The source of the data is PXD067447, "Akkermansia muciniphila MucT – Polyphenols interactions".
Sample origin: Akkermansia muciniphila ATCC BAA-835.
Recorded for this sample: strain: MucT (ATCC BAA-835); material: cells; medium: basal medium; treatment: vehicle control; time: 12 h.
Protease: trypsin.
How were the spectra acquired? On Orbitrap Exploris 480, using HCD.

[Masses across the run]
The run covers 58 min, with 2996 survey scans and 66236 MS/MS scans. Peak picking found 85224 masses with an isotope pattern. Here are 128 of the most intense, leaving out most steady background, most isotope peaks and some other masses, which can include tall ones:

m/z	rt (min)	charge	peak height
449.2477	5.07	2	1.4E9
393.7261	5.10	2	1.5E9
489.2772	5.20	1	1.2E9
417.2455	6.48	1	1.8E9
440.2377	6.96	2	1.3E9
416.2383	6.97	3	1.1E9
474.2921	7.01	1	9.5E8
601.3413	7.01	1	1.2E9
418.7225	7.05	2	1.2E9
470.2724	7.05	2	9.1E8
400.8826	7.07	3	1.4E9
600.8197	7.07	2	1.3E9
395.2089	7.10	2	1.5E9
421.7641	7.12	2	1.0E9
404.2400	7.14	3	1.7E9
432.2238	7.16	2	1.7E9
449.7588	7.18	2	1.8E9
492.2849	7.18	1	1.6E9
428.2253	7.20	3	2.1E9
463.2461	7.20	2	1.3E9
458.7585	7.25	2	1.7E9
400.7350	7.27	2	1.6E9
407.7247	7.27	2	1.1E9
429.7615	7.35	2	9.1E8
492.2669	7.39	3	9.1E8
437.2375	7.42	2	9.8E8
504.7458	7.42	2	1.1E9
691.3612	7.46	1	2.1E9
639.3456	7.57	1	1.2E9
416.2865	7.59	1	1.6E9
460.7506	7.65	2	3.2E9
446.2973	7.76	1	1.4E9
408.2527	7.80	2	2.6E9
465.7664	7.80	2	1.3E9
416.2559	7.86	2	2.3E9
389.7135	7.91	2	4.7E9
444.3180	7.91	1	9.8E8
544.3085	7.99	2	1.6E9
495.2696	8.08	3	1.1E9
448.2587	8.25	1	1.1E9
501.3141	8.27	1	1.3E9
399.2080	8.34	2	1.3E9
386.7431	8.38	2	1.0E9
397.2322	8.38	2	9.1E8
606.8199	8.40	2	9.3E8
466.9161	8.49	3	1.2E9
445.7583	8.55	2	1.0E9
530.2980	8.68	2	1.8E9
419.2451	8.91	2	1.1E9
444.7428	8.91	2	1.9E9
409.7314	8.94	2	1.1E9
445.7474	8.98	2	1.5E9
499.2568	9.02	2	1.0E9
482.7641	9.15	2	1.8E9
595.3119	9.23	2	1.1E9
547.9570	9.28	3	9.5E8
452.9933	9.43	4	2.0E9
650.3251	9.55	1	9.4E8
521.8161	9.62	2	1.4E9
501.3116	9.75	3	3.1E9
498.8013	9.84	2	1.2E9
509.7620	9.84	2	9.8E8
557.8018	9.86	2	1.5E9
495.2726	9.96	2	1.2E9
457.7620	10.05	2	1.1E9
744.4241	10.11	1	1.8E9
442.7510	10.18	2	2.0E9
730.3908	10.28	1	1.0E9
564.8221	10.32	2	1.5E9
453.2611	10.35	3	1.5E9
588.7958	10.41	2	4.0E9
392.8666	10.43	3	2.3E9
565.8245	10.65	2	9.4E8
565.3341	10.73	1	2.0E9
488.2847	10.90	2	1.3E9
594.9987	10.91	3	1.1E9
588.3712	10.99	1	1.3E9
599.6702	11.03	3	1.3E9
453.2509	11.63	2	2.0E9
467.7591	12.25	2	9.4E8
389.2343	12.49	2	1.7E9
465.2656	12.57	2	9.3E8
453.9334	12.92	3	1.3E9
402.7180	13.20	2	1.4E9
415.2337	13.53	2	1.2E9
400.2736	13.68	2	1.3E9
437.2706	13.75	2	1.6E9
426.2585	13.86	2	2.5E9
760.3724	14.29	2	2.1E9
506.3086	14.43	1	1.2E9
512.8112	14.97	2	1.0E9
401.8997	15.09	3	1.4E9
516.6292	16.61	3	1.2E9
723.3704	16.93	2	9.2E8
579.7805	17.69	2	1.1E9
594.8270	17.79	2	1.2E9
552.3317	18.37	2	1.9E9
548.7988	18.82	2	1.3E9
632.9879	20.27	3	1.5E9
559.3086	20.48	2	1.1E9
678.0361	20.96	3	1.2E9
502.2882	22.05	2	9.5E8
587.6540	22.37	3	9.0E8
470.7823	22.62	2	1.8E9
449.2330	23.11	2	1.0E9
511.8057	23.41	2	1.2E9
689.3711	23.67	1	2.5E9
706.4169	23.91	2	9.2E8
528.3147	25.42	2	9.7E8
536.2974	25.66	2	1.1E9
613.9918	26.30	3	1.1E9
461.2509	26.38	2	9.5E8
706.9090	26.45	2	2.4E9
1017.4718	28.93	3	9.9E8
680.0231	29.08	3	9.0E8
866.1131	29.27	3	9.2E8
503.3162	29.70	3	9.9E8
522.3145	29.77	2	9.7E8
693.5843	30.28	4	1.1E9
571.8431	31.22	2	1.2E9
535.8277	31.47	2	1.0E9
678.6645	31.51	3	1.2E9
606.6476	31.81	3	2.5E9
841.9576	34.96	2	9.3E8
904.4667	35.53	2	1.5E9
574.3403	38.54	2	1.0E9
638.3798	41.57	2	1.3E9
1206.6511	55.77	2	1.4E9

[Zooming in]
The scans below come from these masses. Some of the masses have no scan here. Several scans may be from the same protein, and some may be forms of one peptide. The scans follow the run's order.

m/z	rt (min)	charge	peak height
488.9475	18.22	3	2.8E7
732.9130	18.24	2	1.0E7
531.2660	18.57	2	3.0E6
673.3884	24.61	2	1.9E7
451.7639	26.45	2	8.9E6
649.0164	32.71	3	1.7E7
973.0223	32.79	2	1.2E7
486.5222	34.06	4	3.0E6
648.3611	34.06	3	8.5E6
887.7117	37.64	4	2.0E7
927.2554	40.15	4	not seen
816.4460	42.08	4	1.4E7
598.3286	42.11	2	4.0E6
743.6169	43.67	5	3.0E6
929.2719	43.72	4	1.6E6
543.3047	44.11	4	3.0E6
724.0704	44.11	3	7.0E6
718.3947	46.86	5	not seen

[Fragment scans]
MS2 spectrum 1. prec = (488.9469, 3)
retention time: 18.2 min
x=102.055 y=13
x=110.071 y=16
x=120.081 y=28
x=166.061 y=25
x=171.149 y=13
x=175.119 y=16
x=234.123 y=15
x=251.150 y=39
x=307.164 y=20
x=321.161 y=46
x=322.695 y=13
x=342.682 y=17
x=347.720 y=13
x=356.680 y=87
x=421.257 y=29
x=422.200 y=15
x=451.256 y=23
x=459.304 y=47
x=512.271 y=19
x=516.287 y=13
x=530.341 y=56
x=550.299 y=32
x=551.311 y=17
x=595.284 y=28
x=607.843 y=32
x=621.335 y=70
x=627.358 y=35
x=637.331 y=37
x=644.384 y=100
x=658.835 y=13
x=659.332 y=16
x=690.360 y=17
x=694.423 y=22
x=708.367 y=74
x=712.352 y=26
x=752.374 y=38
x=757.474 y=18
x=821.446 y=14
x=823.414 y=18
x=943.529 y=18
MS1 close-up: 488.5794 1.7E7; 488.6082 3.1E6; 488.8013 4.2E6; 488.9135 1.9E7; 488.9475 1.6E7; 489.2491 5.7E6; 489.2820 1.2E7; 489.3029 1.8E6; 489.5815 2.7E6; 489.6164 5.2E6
Candidate: IHSAIDALNAGVRK (0.99)
Source protein: Acetylglutamate kinase (argB, B2URE3)
Assignments: y(4)+ (459.304); y(5)+ (530.341); y(6)+ (644.384); y(6)++ (322.695); y(7)+ (757.474); y(9)+ (943.529); y(12)++ (607.843); y(13)+++ (451.256); b(2)+ (251.150); b(6)+ (637.331); b(7)+ (708.367); b(8)+ (821.446); y(6)-NH3+ (627.358); b(7)-H2O+ (690.360); imm. H (110.071)
Probable second peptide in the scan: FARHEAMAEFVR (3+), giving y(1)+ (175.119); y(3)+ (421.257); b(4)+ (512.271); y(4)+ (550.299); y(5)+ (621.335); b(6)+ (712.352); y(6)+ (752.374); y(7)+ (823.414)

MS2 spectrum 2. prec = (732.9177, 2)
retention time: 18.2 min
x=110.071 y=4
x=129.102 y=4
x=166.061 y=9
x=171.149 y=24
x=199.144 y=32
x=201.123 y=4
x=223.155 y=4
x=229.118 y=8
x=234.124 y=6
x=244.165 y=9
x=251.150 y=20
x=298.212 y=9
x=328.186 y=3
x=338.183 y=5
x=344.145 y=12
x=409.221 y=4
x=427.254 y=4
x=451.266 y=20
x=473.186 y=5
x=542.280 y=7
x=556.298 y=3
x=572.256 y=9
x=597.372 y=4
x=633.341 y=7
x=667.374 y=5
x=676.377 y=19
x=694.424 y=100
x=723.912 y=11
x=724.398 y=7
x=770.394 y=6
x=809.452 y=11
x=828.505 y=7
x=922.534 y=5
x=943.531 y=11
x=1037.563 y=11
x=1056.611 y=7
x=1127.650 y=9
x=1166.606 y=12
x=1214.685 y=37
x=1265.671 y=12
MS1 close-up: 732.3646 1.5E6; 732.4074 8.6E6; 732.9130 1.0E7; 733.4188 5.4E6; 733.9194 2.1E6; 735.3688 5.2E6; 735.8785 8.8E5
Candidate: IHSAIDALNAGVRK (0.90)
Source protein: Acetylglutamate kinase (argB, B2URE3)
Assignments: y(8)+ (828.505); y(9)+ (943.531); y(10)+ (1056.611); y(11)+ (1127.650); y(12)+ (1214.685); y(13)++ (676.377); b(2)+ (251.150); b(3)+ (338.183); b(4)+ (409.221); y(1)-H2O+ (129.102); y(13)-H2O++ (667.374); a(2)+ (223.155); precursor-H2O++ (723.912); precursor-NH3++ (724.398); imm. H (110.071)
Probable second peptide in the scan: VVVEDLDPPAGKPK (2+), giving b(2)+ (199.144); y(2)+ (244.165); b(3)+ (298.212); b(4)+ (427.254); b(5)+ (542.280); y(6)+ (597.372); y(7)+ (694.424); b(7)+ (770.394); y(8)+ (809.452); y(9)+ (922.534); y(10)+ (1037.563); y(11)+ (1166.606); y(12)+ (1265.671)

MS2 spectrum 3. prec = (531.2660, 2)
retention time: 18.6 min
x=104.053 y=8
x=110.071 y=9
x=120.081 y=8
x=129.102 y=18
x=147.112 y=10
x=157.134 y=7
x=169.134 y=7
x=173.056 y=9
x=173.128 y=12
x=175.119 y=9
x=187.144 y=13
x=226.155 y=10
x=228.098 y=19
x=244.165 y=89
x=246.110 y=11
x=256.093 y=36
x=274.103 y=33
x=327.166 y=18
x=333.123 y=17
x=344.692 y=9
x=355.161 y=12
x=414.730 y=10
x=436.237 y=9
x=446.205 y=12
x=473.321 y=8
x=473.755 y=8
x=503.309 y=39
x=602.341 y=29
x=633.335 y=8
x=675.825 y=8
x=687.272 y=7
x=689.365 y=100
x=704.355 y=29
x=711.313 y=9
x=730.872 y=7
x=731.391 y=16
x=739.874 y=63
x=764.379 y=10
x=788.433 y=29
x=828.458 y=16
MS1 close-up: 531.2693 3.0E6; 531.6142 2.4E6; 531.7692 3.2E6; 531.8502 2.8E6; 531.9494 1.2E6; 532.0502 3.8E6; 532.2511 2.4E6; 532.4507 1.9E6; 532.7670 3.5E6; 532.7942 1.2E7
Candidate: DGTVSGGMIPK (0.90)
Source protein: Acetylglutamate kinase (argB, B2URE3)
Assignments: y(1)+ (147.112); y(2)+ (244.165); y(7)+ (689.365); y(8)+ (788.433); y(10)++ (473.755); b(2)+ (173.056); b(3)+ (274.103); y(1)-H2O+ (129.102); y(2)-H2O+ (226.155); y(9)-H2O++ (436.237); b(3)-H2O+ (256.093); b(4)-H2O+ (355.161); b(8)-H2O+ (687.272); a(3)+ (246.110); internal-SGGM (333.123); imm. M (104.053)

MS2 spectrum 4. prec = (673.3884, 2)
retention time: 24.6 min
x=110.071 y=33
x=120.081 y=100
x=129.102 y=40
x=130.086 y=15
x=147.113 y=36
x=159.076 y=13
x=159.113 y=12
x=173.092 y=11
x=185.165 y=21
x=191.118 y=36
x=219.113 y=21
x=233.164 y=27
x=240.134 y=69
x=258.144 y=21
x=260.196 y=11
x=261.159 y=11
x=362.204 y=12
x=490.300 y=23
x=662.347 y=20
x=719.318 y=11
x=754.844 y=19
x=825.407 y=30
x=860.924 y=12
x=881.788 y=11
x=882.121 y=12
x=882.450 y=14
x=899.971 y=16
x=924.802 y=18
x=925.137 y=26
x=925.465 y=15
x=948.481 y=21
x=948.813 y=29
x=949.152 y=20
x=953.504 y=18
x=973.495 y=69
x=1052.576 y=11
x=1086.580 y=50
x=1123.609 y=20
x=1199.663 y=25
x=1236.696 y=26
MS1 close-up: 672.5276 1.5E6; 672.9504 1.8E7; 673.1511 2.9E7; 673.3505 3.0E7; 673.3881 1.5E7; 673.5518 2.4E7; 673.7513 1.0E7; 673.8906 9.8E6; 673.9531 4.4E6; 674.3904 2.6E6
Candidate: SVTRTEALDLIK (0.90)
Source protein: Acetylglutamate kinase (argB, B2URE3)
Assignments: y(1)+ (147.113); y(2)+ (260.196); b(9)+ (973.495); b(10)+ (1086.580); b(11)+ (1199.663); y(1)-H2O+ (129.102); y(1)-NH3+ (130.086); a(2)+ (159.113)
Probable second peptide in the scan: ASVIFAEDTSRLNGTPDNHVLAVKYGDKGASK (5+), giving b(2)+ (159.076); b(3)+ (258.144); y(4)+ (362.204); y(5)+ (490.300); y(7)+ (662.347); y(8)+ (825.407); y(9)+ (953.504); y(10)+ (1052.576); y(11)+ (1123.609); y(12)+ (1236.696)

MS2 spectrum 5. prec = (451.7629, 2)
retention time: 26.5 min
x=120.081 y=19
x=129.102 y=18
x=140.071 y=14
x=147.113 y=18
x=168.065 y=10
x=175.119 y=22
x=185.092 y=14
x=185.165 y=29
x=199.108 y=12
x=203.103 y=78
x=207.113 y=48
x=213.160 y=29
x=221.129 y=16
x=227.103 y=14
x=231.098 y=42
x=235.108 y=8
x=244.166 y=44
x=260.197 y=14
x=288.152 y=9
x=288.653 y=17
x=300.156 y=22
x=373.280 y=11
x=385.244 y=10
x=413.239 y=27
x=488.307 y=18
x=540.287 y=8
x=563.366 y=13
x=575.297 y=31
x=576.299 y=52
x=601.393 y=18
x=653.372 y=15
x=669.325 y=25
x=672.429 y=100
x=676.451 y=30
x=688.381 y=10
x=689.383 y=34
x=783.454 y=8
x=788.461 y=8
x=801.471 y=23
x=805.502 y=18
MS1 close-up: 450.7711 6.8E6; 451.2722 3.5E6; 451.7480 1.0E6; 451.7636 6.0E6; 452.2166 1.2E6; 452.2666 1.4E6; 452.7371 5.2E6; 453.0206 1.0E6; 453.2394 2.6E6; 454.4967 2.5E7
Candidate: TEALDLIK (0.99)
Source protein: Acetylglutamate kinase (argB, B2URE3)
Assignments: y(1)+ (147.113); y(2)+ (260.197); y(3)+ (373.280); y(4)+ (488.307); y(5)+ (601.393); y(6)+ (672.429); y(7)+ (801.471); b(2)+ (231.098); y(1)-H2O+ (129.102); y(7)-H2O+ (783.454); a(2)+ (203.103); internal-ALD (300.156); internal-ALDL (413.239)

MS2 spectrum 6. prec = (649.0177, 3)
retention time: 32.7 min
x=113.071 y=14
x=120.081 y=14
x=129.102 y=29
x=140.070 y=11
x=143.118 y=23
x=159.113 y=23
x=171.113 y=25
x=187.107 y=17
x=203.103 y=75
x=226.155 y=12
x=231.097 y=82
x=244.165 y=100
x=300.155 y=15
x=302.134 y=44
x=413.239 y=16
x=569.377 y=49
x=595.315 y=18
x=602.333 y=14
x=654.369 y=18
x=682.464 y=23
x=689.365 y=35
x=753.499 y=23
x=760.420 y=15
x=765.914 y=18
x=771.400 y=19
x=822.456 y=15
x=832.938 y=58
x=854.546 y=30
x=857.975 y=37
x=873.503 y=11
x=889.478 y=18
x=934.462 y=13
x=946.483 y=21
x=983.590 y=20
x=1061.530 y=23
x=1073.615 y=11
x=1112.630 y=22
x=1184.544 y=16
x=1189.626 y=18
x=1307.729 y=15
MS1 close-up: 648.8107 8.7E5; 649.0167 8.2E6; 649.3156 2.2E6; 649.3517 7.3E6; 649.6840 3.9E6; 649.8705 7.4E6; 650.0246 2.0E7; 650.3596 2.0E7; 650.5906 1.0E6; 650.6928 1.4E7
Candidate: TEALDLIKDGTVSGGMIPK (0.99)
Source protein: Acetylglutamate kinase (argB, B2URE3)
Assignments: y(2)+ (244.165); y(6)+ (602.333); y(7)+ (689.365); y(9)+ (889.478); y(11)+ (1061.530); y(12)+ (1189.626); y(12)++ (595.315); y(15)++ (765.914); y(16)++ (822.456); y(17)++ (857.975); b(2)+ (231.097); b(3)+ (302.134); y(1)-H2O+ (129.102); y(2)-H2O+ (226.155); y(8)-NH3+ (771.400); a(2)+ (203.103); internal-ALD (300.155); internal-ALDL (413.239)
Probable second peptide in the scan: SVEETALPLLAR (2+), giving b(2)+ (187.107); y(5)+ (569.377); y(6)+ (682.464); y(7)+ (753.499); y(8)+ (854.546); y(9)+ (983.590); y(10)+ (1112.630)

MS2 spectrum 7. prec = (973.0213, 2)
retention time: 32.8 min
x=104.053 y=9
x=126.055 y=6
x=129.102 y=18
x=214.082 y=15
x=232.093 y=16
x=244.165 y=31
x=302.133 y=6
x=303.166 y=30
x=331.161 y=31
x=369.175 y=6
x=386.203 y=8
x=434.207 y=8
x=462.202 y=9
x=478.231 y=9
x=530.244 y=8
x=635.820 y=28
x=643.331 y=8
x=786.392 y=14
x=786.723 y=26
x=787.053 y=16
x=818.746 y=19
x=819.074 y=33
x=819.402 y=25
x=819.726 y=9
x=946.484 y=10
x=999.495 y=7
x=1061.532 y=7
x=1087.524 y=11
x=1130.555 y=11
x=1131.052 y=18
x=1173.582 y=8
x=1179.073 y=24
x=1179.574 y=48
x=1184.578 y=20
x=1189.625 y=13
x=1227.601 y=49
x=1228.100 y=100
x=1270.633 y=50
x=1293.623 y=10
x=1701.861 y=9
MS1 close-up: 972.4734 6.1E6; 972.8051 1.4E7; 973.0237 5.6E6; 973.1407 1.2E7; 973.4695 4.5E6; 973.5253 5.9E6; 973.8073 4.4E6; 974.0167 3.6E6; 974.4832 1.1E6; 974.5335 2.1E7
The same neutral mass as scan 6, in a different charge state and at about the same time. Recurring here: that scan's b(3)+, y(2)+, y(11)+ and y(12)+.
Candidate: TEALDLIKDGTVSGGMIPK (0.90)
Source protein: Acetylglutamate kinase (argB, B2URE3)
Assignments: y(2)+ (244.165); y(10)+ (946.484); y(11)+ (1061.532); y(12)+ (1189.625); b(3)+ (302.133); b(5)+ (530.244); b(6)+ (643.331); b(17)+ (1701.861); y(1)-H2O+ (129.102); b(16)-NH3++ (786.392); imm. M (104.053)

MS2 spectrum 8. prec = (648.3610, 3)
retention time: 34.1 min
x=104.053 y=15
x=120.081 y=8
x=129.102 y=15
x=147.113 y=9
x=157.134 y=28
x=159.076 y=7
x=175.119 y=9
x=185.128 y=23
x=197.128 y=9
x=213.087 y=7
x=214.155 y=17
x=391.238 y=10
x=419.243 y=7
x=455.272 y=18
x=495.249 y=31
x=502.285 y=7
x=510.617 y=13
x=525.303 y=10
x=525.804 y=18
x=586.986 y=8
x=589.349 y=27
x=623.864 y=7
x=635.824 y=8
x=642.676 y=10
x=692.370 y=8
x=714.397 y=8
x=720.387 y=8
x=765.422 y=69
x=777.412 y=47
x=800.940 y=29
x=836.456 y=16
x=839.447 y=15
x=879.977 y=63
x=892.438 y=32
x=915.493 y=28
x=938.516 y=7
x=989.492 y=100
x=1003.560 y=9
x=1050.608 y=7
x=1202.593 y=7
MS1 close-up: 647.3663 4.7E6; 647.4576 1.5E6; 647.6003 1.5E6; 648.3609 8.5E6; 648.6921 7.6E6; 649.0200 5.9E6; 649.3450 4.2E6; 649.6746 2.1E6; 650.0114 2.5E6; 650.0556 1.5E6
Candidate: LASAAPADKLRETLDMLK (0.99)
Source protein: Transcription-repair-coupling factor (mfd, A0AAX0WQL0)
Assignments: y(1)+ (147.113); y(3)+ (391.238); y(6)+ (720.387); y(10)++ (623.864); y(13)++ (765.422); y(14)++ (800.940); y(15)++ (836.456); y(16)++ (879.977); y(16)+++ (586.986); y(17)++ (915.493); b(2)+ (185.128); y(1)-H2O+ (129.102); a(2)+ (157.134); precursor-NH3+++ (642.676); internal-AS (159.076); internal-PADKL (525.303); imm. M (104.053)

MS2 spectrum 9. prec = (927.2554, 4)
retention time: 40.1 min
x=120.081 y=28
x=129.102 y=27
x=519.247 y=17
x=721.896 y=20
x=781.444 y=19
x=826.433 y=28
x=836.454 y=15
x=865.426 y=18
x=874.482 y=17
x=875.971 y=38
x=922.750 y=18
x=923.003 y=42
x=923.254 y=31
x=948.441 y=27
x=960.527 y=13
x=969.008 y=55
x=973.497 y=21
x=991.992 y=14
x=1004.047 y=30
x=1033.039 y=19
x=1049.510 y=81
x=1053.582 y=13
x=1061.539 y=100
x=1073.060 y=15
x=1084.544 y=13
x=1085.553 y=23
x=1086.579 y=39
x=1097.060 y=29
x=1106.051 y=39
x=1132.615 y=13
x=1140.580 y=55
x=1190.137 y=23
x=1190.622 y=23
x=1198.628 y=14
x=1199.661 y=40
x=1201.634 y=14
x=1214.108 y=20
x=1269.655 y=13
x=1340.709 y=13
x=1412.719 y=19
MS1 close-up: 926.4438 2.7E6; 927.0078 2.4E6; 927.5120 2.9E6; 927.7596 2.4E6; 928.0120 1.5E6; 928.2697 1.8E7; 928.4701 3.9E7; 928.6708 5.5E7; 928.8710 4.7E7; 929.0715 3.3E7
Against scan 4, the neutral mass is about 2360.23 Da heavier. Recurring here: that scan's b(9)+, b(10)+ and b(11)+.
Candidate: SVTRTEALDLIKDGTVSGGMIPKIHSAIDALNAGVR (0.90)
Source protein: Acetylglutamate kinase (argB, B2URE3)
Assignments: y(15)++ (781.444); y(19)++ (960.527); y(20)++ (1004.047); y(21)++ (1053.582); y(23)++ (1132.615); y(24)++ (1190.137); y(25)+++ (836.454); b(9)+ (973.497); b(10)+ (1086.579); b(11)+ (1199.661); b(13)++ (721.896); b(21)++ (1073.060); precursor-H2O++++ (922.750); precursor-NH3++++ (923.003); precursor-NH3++++ 13C (923.254)

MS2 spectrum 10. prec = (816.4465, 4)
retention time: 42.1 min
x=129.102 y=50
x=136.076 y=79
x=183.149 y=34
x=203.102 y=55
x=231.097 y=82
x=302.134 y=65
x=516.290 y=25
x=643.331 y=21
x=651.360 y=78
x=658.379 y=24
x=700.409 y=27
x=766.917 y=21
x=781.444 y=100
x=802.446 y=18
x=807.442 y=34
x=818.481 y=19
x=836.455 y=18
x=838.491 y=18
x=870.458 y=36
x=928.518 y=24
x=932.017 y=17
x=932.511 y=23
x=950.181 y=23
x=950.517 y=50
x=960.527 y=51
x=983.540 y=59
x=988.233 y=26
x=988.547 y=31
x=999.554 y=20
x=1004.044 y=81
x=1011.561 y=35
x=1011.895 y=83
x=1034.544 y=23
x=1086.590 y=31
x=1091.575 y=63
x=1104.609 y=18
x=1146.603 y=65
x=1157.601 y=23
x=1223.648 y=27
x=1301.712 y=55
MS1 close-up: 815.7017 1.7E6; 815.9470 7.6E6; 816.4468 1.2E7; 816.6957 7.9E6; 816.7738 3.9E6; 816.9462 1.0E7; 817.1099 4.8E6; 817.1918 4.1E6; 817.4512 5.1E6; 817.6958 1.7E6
Against scan 9, this peptide measures about 443.24 Da lighter. Recurring here: that scan's y(15)++, y(19)++, y(20)++ and y(25)+++. Shifted by that mass: scan 9's b(10)+ to 643.331 (b(6)+ here).
Candidate: TEALDLIKDGTVSGGMIPKIHSAIDALNAGVR (0.99)
Source protein: Acetylglutamate kinase (argB, B2URE3)
Assignments: y(5)+ (516.290); y(7)+ (700.409); y(9)+ (928.518); y(11)+ (1086.590); y(12)+ (1223.648); y(15)++ (781.444); y(18)++ (932.017); y(19)++ (960.527); y(20)++ (1004.044); y(25)+++ (836.455); y(28)+++ (950.181); y(30)+++ (1011.561); b(2)+ (231.097); b(3)+ (302.134); b(6)+ (643.331); b(11)+ (1157.601); y(26)-H2O++ (1301.712); a(2)+ (203.102); y(18)++ 13C (932.511); y(28)+++ 13C (950.517); y(30)+++ 13C (1011.895)

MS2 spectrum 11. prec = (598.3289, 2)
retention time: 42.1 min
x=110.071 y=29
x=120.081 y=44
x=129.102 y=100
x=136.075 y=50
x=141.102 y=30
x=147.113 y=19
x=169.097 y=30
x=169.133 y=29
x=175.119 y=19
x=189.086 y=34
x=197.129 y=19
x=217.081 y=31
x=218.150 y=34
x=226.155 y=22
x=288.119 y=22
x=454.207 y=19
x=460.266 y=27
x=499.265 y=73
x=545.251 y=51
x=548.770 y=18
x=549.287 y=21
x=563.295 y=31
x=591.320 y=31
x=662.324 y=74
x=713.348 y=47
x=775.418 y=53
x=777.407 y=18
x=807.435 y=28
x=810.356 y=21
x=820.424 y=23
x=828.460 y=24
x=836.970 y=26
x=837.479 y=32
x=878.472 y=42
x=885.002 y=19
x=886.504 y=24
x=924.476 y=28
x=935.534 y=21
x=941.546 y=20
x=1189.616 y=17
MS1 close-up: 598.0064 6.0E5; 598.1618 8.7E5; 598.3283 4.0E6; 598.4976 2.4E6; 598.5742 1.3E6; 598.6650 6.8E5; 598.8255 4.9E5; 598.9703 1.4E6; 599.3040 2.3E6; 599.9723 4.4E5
Candidate: FGLADLYQLR (0.90)
Source protein: Transcription-repair-coupling factor (mfd, A0AAX0WQL0)
Assignments: y(1)+ (175.119); y(6)+ (807.435); y(7)+ (878.472); imm. F (120.081); imm. Y (136.075)

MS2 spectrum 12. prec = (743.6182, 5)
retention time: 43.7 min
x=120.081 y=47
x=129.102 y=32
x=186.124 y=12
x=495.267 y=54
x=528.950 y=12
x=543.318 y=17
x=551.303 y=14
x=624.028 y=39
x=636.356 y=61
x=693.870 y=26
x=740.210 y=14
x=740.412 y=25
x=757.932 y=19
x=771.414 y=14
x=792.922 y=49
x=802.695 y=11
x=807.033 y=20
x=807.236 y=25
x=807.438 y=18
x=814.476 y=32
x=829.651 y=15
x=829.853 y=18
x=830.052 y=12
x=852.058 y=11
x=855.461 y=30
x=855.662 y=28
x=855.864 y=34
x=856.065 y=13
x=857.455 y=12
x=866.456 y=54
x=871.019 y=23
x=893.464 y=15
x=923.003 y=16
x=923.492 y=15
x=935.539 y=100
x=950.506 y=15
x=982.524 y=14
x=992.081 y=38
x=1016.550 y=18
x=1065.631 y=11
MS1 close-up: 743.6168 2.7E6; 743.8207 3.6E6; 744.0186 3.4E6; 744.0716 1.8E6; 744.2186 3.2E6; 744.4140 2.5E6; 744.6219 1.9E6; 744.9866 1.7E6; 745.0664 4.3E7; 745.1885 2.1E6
Candidate: KVHFIDGRLPHTLLLEIFTPDGIGTEIIREQR (0.90)
Source protein: Acetylglutamate kinase (argB, B2URE3)
Assignments: y(9)++ (551.303); y(11)++ (636.356); y(12)++ (693.870); y(13)+++ (495.267); y(14)++ (792.922); y(14)+++ (528.950); y(15)++ (866.456); y(16)++ (923.003); b(6)+ (740.412); b(13)++ (757.932); b(14)+++ (543.318); b(15)++ (871.019); b(16)++ (935.539); b(16)+++ (624.028); b(17)++ (992.081); y(15)-H2O++ (857.455); precursor-NH3^5 (740.210); imm. F (120.081)

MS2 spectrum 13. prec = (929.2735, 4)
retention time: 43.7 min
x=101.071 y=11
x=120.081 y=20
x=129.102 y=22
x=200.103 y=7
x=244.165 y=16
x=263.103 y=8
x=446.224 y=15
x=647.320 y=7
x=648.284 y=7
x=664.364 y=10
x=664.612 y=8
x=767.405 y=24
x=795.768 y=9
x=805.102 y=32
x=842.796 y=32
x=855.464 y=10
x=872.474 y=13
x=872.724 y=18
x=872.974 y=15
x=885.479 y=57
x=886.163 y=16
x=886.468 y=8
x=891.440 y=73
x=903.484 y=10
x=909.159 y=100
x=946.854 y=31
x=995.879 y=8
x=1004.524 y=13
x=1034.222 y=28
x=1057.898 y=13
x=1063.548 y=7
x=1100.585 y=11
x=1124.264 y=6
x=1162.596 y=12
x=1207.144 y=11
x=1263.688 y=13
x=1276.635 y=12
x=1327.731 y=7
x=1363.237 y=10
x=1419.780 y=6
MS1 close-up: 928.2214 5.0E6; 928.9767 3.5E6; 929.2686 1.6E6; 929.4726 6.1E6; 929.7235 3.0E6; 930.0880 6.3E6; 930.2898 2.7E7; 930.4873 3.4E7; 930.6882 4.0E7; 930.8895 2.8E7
Candidate: KVHFIDGRLPHTLLLEIFTPDGIGTEIIREQR (0.60)
Source protein: Acetylglutamate kinase (argB, B2URE3), if the peptide is right
Assignments: y(19)++ (1100.585); y(30)++++ (872.474); imm. Q (101.071); imm. F (120.081); y(30)++++ 13C (872.724); y(30)++++ 13C2 (872.974)

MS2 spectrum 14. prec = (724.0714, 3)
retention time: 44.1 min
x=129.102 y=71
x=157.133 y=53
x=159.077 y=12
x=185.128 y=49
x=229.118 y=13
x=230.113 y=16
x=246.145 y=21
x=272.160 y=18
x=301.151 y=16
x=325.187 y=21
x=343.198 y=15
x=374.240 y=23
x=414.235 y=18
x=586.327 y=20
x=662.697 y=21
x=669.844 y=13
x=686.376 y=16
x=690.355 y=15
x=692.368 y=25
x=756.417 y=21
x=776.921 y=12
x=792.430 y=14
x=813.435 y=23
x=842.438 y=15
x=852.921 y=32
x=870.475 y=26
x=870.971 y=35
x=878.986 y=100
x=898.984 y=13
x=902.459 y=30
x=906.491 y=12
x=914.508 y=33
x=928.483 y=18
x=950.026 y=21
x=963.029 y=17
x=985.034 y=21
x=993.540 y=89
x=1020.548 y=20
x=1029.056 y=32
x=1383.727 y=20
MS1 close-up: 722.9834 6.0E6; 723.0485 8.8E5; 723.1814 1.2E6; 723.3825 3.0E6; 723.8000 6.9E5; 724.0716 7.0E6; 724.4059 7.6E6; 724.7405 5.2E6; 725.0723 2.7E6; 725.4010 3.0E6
Against scan 8, this peptide measures about 227.13 Da heavier. Recurring here: scan 8's b(2)+. Moved by the same mass, divided by the ion's charge: that scan's y(1)+ to 374.240 (y(3)+ here), y(13)++ to 878.986 (y(15)++ here), y(14)++ to 914.508 (y(16)++ here), y(15)++ to 950.026 (y(17)++ here), y(16)++ to 993.540 (y(18)++ here).
Candidate: LASAAPADKLRETLDMLKNI (0.90)
Source protein: Transcription-repair-coupling factor (mfd, A0AAX0WQL0)
Assignments: y(2)+ (246.145); y(3)+ (374.240); y(15)++ (878.986); y(16)++ (914.508); y(17)++ (950.026); y(18)++ (993.540); y(18)+++ (662.697); y(19)++ (1029.056); y(19)+++ (686.376); b(2)+ (185.128); b(3)+ (272.160); b(4)+ (343.198); b(5)+ (414.235); b(15)++ (776.921); b(16)++ (842.438); b(17)++ (898.984); b(18)++ (963.029); y(2)-NH3+ (229.118); y(15)-NH3++ (870.475); y(18)-NH3++ (985.034); y(19)-NH3++ (1020.548); b(4)-H2O+ (325.187); a(2)+ (157.133); internal-AS (159.077); internal-ASA (230.113); internal-ASAA (301.151); y(15)-NH3++ 13C (870.971)

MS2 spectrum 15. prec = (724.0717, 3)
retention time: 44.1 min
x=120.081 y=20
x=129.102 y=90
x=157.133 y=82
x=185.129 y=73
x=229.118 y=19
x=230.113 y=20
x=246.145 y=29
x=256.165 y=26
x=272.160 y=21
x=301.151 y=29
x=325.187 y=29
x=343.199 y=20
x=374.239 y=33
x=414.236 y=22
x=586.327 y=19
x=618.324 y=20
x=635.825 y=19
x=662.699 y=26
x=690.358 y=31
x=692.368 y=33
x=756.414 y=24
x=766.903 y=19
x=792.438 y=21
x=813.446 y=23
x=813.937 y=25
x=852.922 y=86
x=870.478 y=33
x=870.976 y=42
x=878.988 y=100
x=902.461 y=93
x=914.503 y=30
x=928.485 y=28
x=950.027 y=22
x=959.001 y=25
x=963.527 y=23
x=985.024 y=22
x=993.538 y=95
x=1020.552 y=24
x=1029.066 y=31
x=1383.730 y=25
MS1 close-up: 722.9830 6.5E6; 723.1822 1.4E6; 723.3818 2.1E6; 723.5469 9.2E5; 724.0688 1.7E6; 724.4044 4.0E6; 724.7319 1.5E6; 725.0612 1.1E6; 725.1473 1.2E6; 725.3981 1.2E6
Same precursor as scan 14 and at about the same time. The peaks in common include scan 14's y(2)+, y(3)+, y(15)++, y(16)++, y(17)++, y(18)++, y(18)+++ and y(19)++.
Candidate: LASAAPADKLRETLDMLKNI (0.90)
Source protein: Transcription-repair-coupling factor (mfd, A0AAX0WQL0)
Assignments: y(2)+ (246.145); y(3)+ (374.239); y(15)++ (878.988); y(16)++ (914.503); y(17)++ (950.027); y(18)++ (993.538); y(18)+++ (662.699); y(19)++ (1029.066); b(2)+ (185.129); b(3)+ (272.160); b(4)+ (343.199); b(5)+ (414.236); y(2)-NH3+ (229.118); y(15)-NH3++ (870.478); y(18)-NH3++ (985.024); y(19)-NH3++ (1020.552); b(4)-H2O+ (325.187); a(2)+ (157.133); internal-ASA (230.113); internal-ASAA (301.151); y(15)-NH3++ 13C (870.976)

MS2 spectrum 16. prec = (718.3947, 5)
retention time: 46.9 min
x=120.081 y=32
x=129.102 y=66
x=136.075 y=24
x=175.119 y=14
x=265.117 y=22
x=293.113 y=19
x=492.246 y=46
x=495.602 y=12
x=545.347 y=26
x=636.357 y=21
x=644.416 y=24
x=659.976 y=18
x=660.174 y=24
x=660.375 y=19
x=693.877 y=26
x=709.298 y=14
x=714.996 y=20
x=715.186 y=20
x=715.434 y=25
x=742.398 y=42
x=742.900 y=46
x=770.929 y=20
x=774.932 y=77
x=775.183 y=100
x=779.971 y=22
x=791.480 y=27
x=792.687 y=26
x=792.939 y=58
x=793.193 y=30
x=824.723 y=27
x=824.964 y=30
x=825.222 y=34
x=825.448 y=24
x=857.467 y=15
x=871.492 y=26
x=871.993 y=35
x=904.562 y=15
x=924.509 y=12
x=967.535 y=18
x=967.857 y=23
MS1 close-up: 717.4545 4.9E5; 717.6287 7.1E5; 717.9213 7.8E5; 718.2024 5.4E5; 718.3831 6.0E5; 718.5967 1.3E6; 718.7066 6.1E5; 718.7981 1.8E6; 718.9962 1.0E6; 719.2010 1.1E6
Candidate: VHFIDGRLPHTLLLEIFTPDGIGTEIIREQR picked at isotope +2 (0.60)
Source protein: Acetylglutamate kinase (argB, B2URE3), if the peptide is right
Assignments: y(1)+ (175.119); y(11)++ (636.357); y(13)++ (742.398); b(15)++ (871.492); imm. F (120.081); y(13)++ 13C (742.900); b(15)++ 13C (871.993)

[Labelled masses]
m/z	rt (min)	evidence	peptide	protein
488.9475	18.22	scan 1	IHSAIDALNAGVRK	argB
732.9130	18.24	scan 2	IHSAIDALNAGVRK	argB
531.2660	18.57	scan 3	DGTVSGGMIPK	argB
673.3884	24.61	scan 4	SVTRTEALDLIK	argB
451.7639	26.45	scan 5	TEALDLIK	argB
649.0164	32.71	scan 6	TEALDLIKDGTVSGGMIPK	argB
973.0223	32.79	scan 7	TEALDLIKDGTVSGGMIPK	argB
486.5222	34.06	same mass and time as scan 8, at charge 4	LASAAPADKLRETLDMLK	mfd
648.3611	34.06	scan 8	LASAAPADKLRETLDMLK	mfd
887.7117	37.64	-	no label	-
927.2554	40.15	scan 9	SVTRTEALDLIKDGTVSGGMIPKIHSAIDALNAGVR	argB
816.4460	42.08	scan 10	TEALDLIKDGTVSGGMIPKIHSAIDALNAGVR	argB
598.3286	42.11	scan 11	FGLADLYQLR	mfd
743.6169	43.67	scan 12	KVHFIDGRLPHTLLLEIFTPDGIGTEIIREQR	argB
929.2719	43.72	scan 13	KVHFIDGRLPHTLLLEIFTPDGIGTEIIREQR (uncertain)	argB, if the peptide is right
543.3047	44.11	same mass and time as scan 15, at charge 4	LASAAPADKLRETLDMLKNI	mfd
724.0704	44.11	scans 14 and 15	LASAAPADKLRETLDMLKNI	mfd
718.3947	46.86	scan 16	VHFIDGRLPHTLLLEIFTPDGIGTEIIREQR picked at isotope +2 (uncertain)	argB, if the peptide is right

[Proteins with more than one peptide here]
- Scans 1, 2, 3, 4, 5, 6, 7, 9, 10 and 12: 8 peptides of Acetylglutamate kinase (argB, B2URE3). These scans cover residues 230-297 of its 297 residues. Scans 13 and 16 may belong here too.
- Scans 8, 11, 14 and 15: 3 peptides of Transcription-repair-coupling factor (mfd, A0AAX0WQL0). These scans cover residues 815-824 and 1039-1058 of its 1058 residues.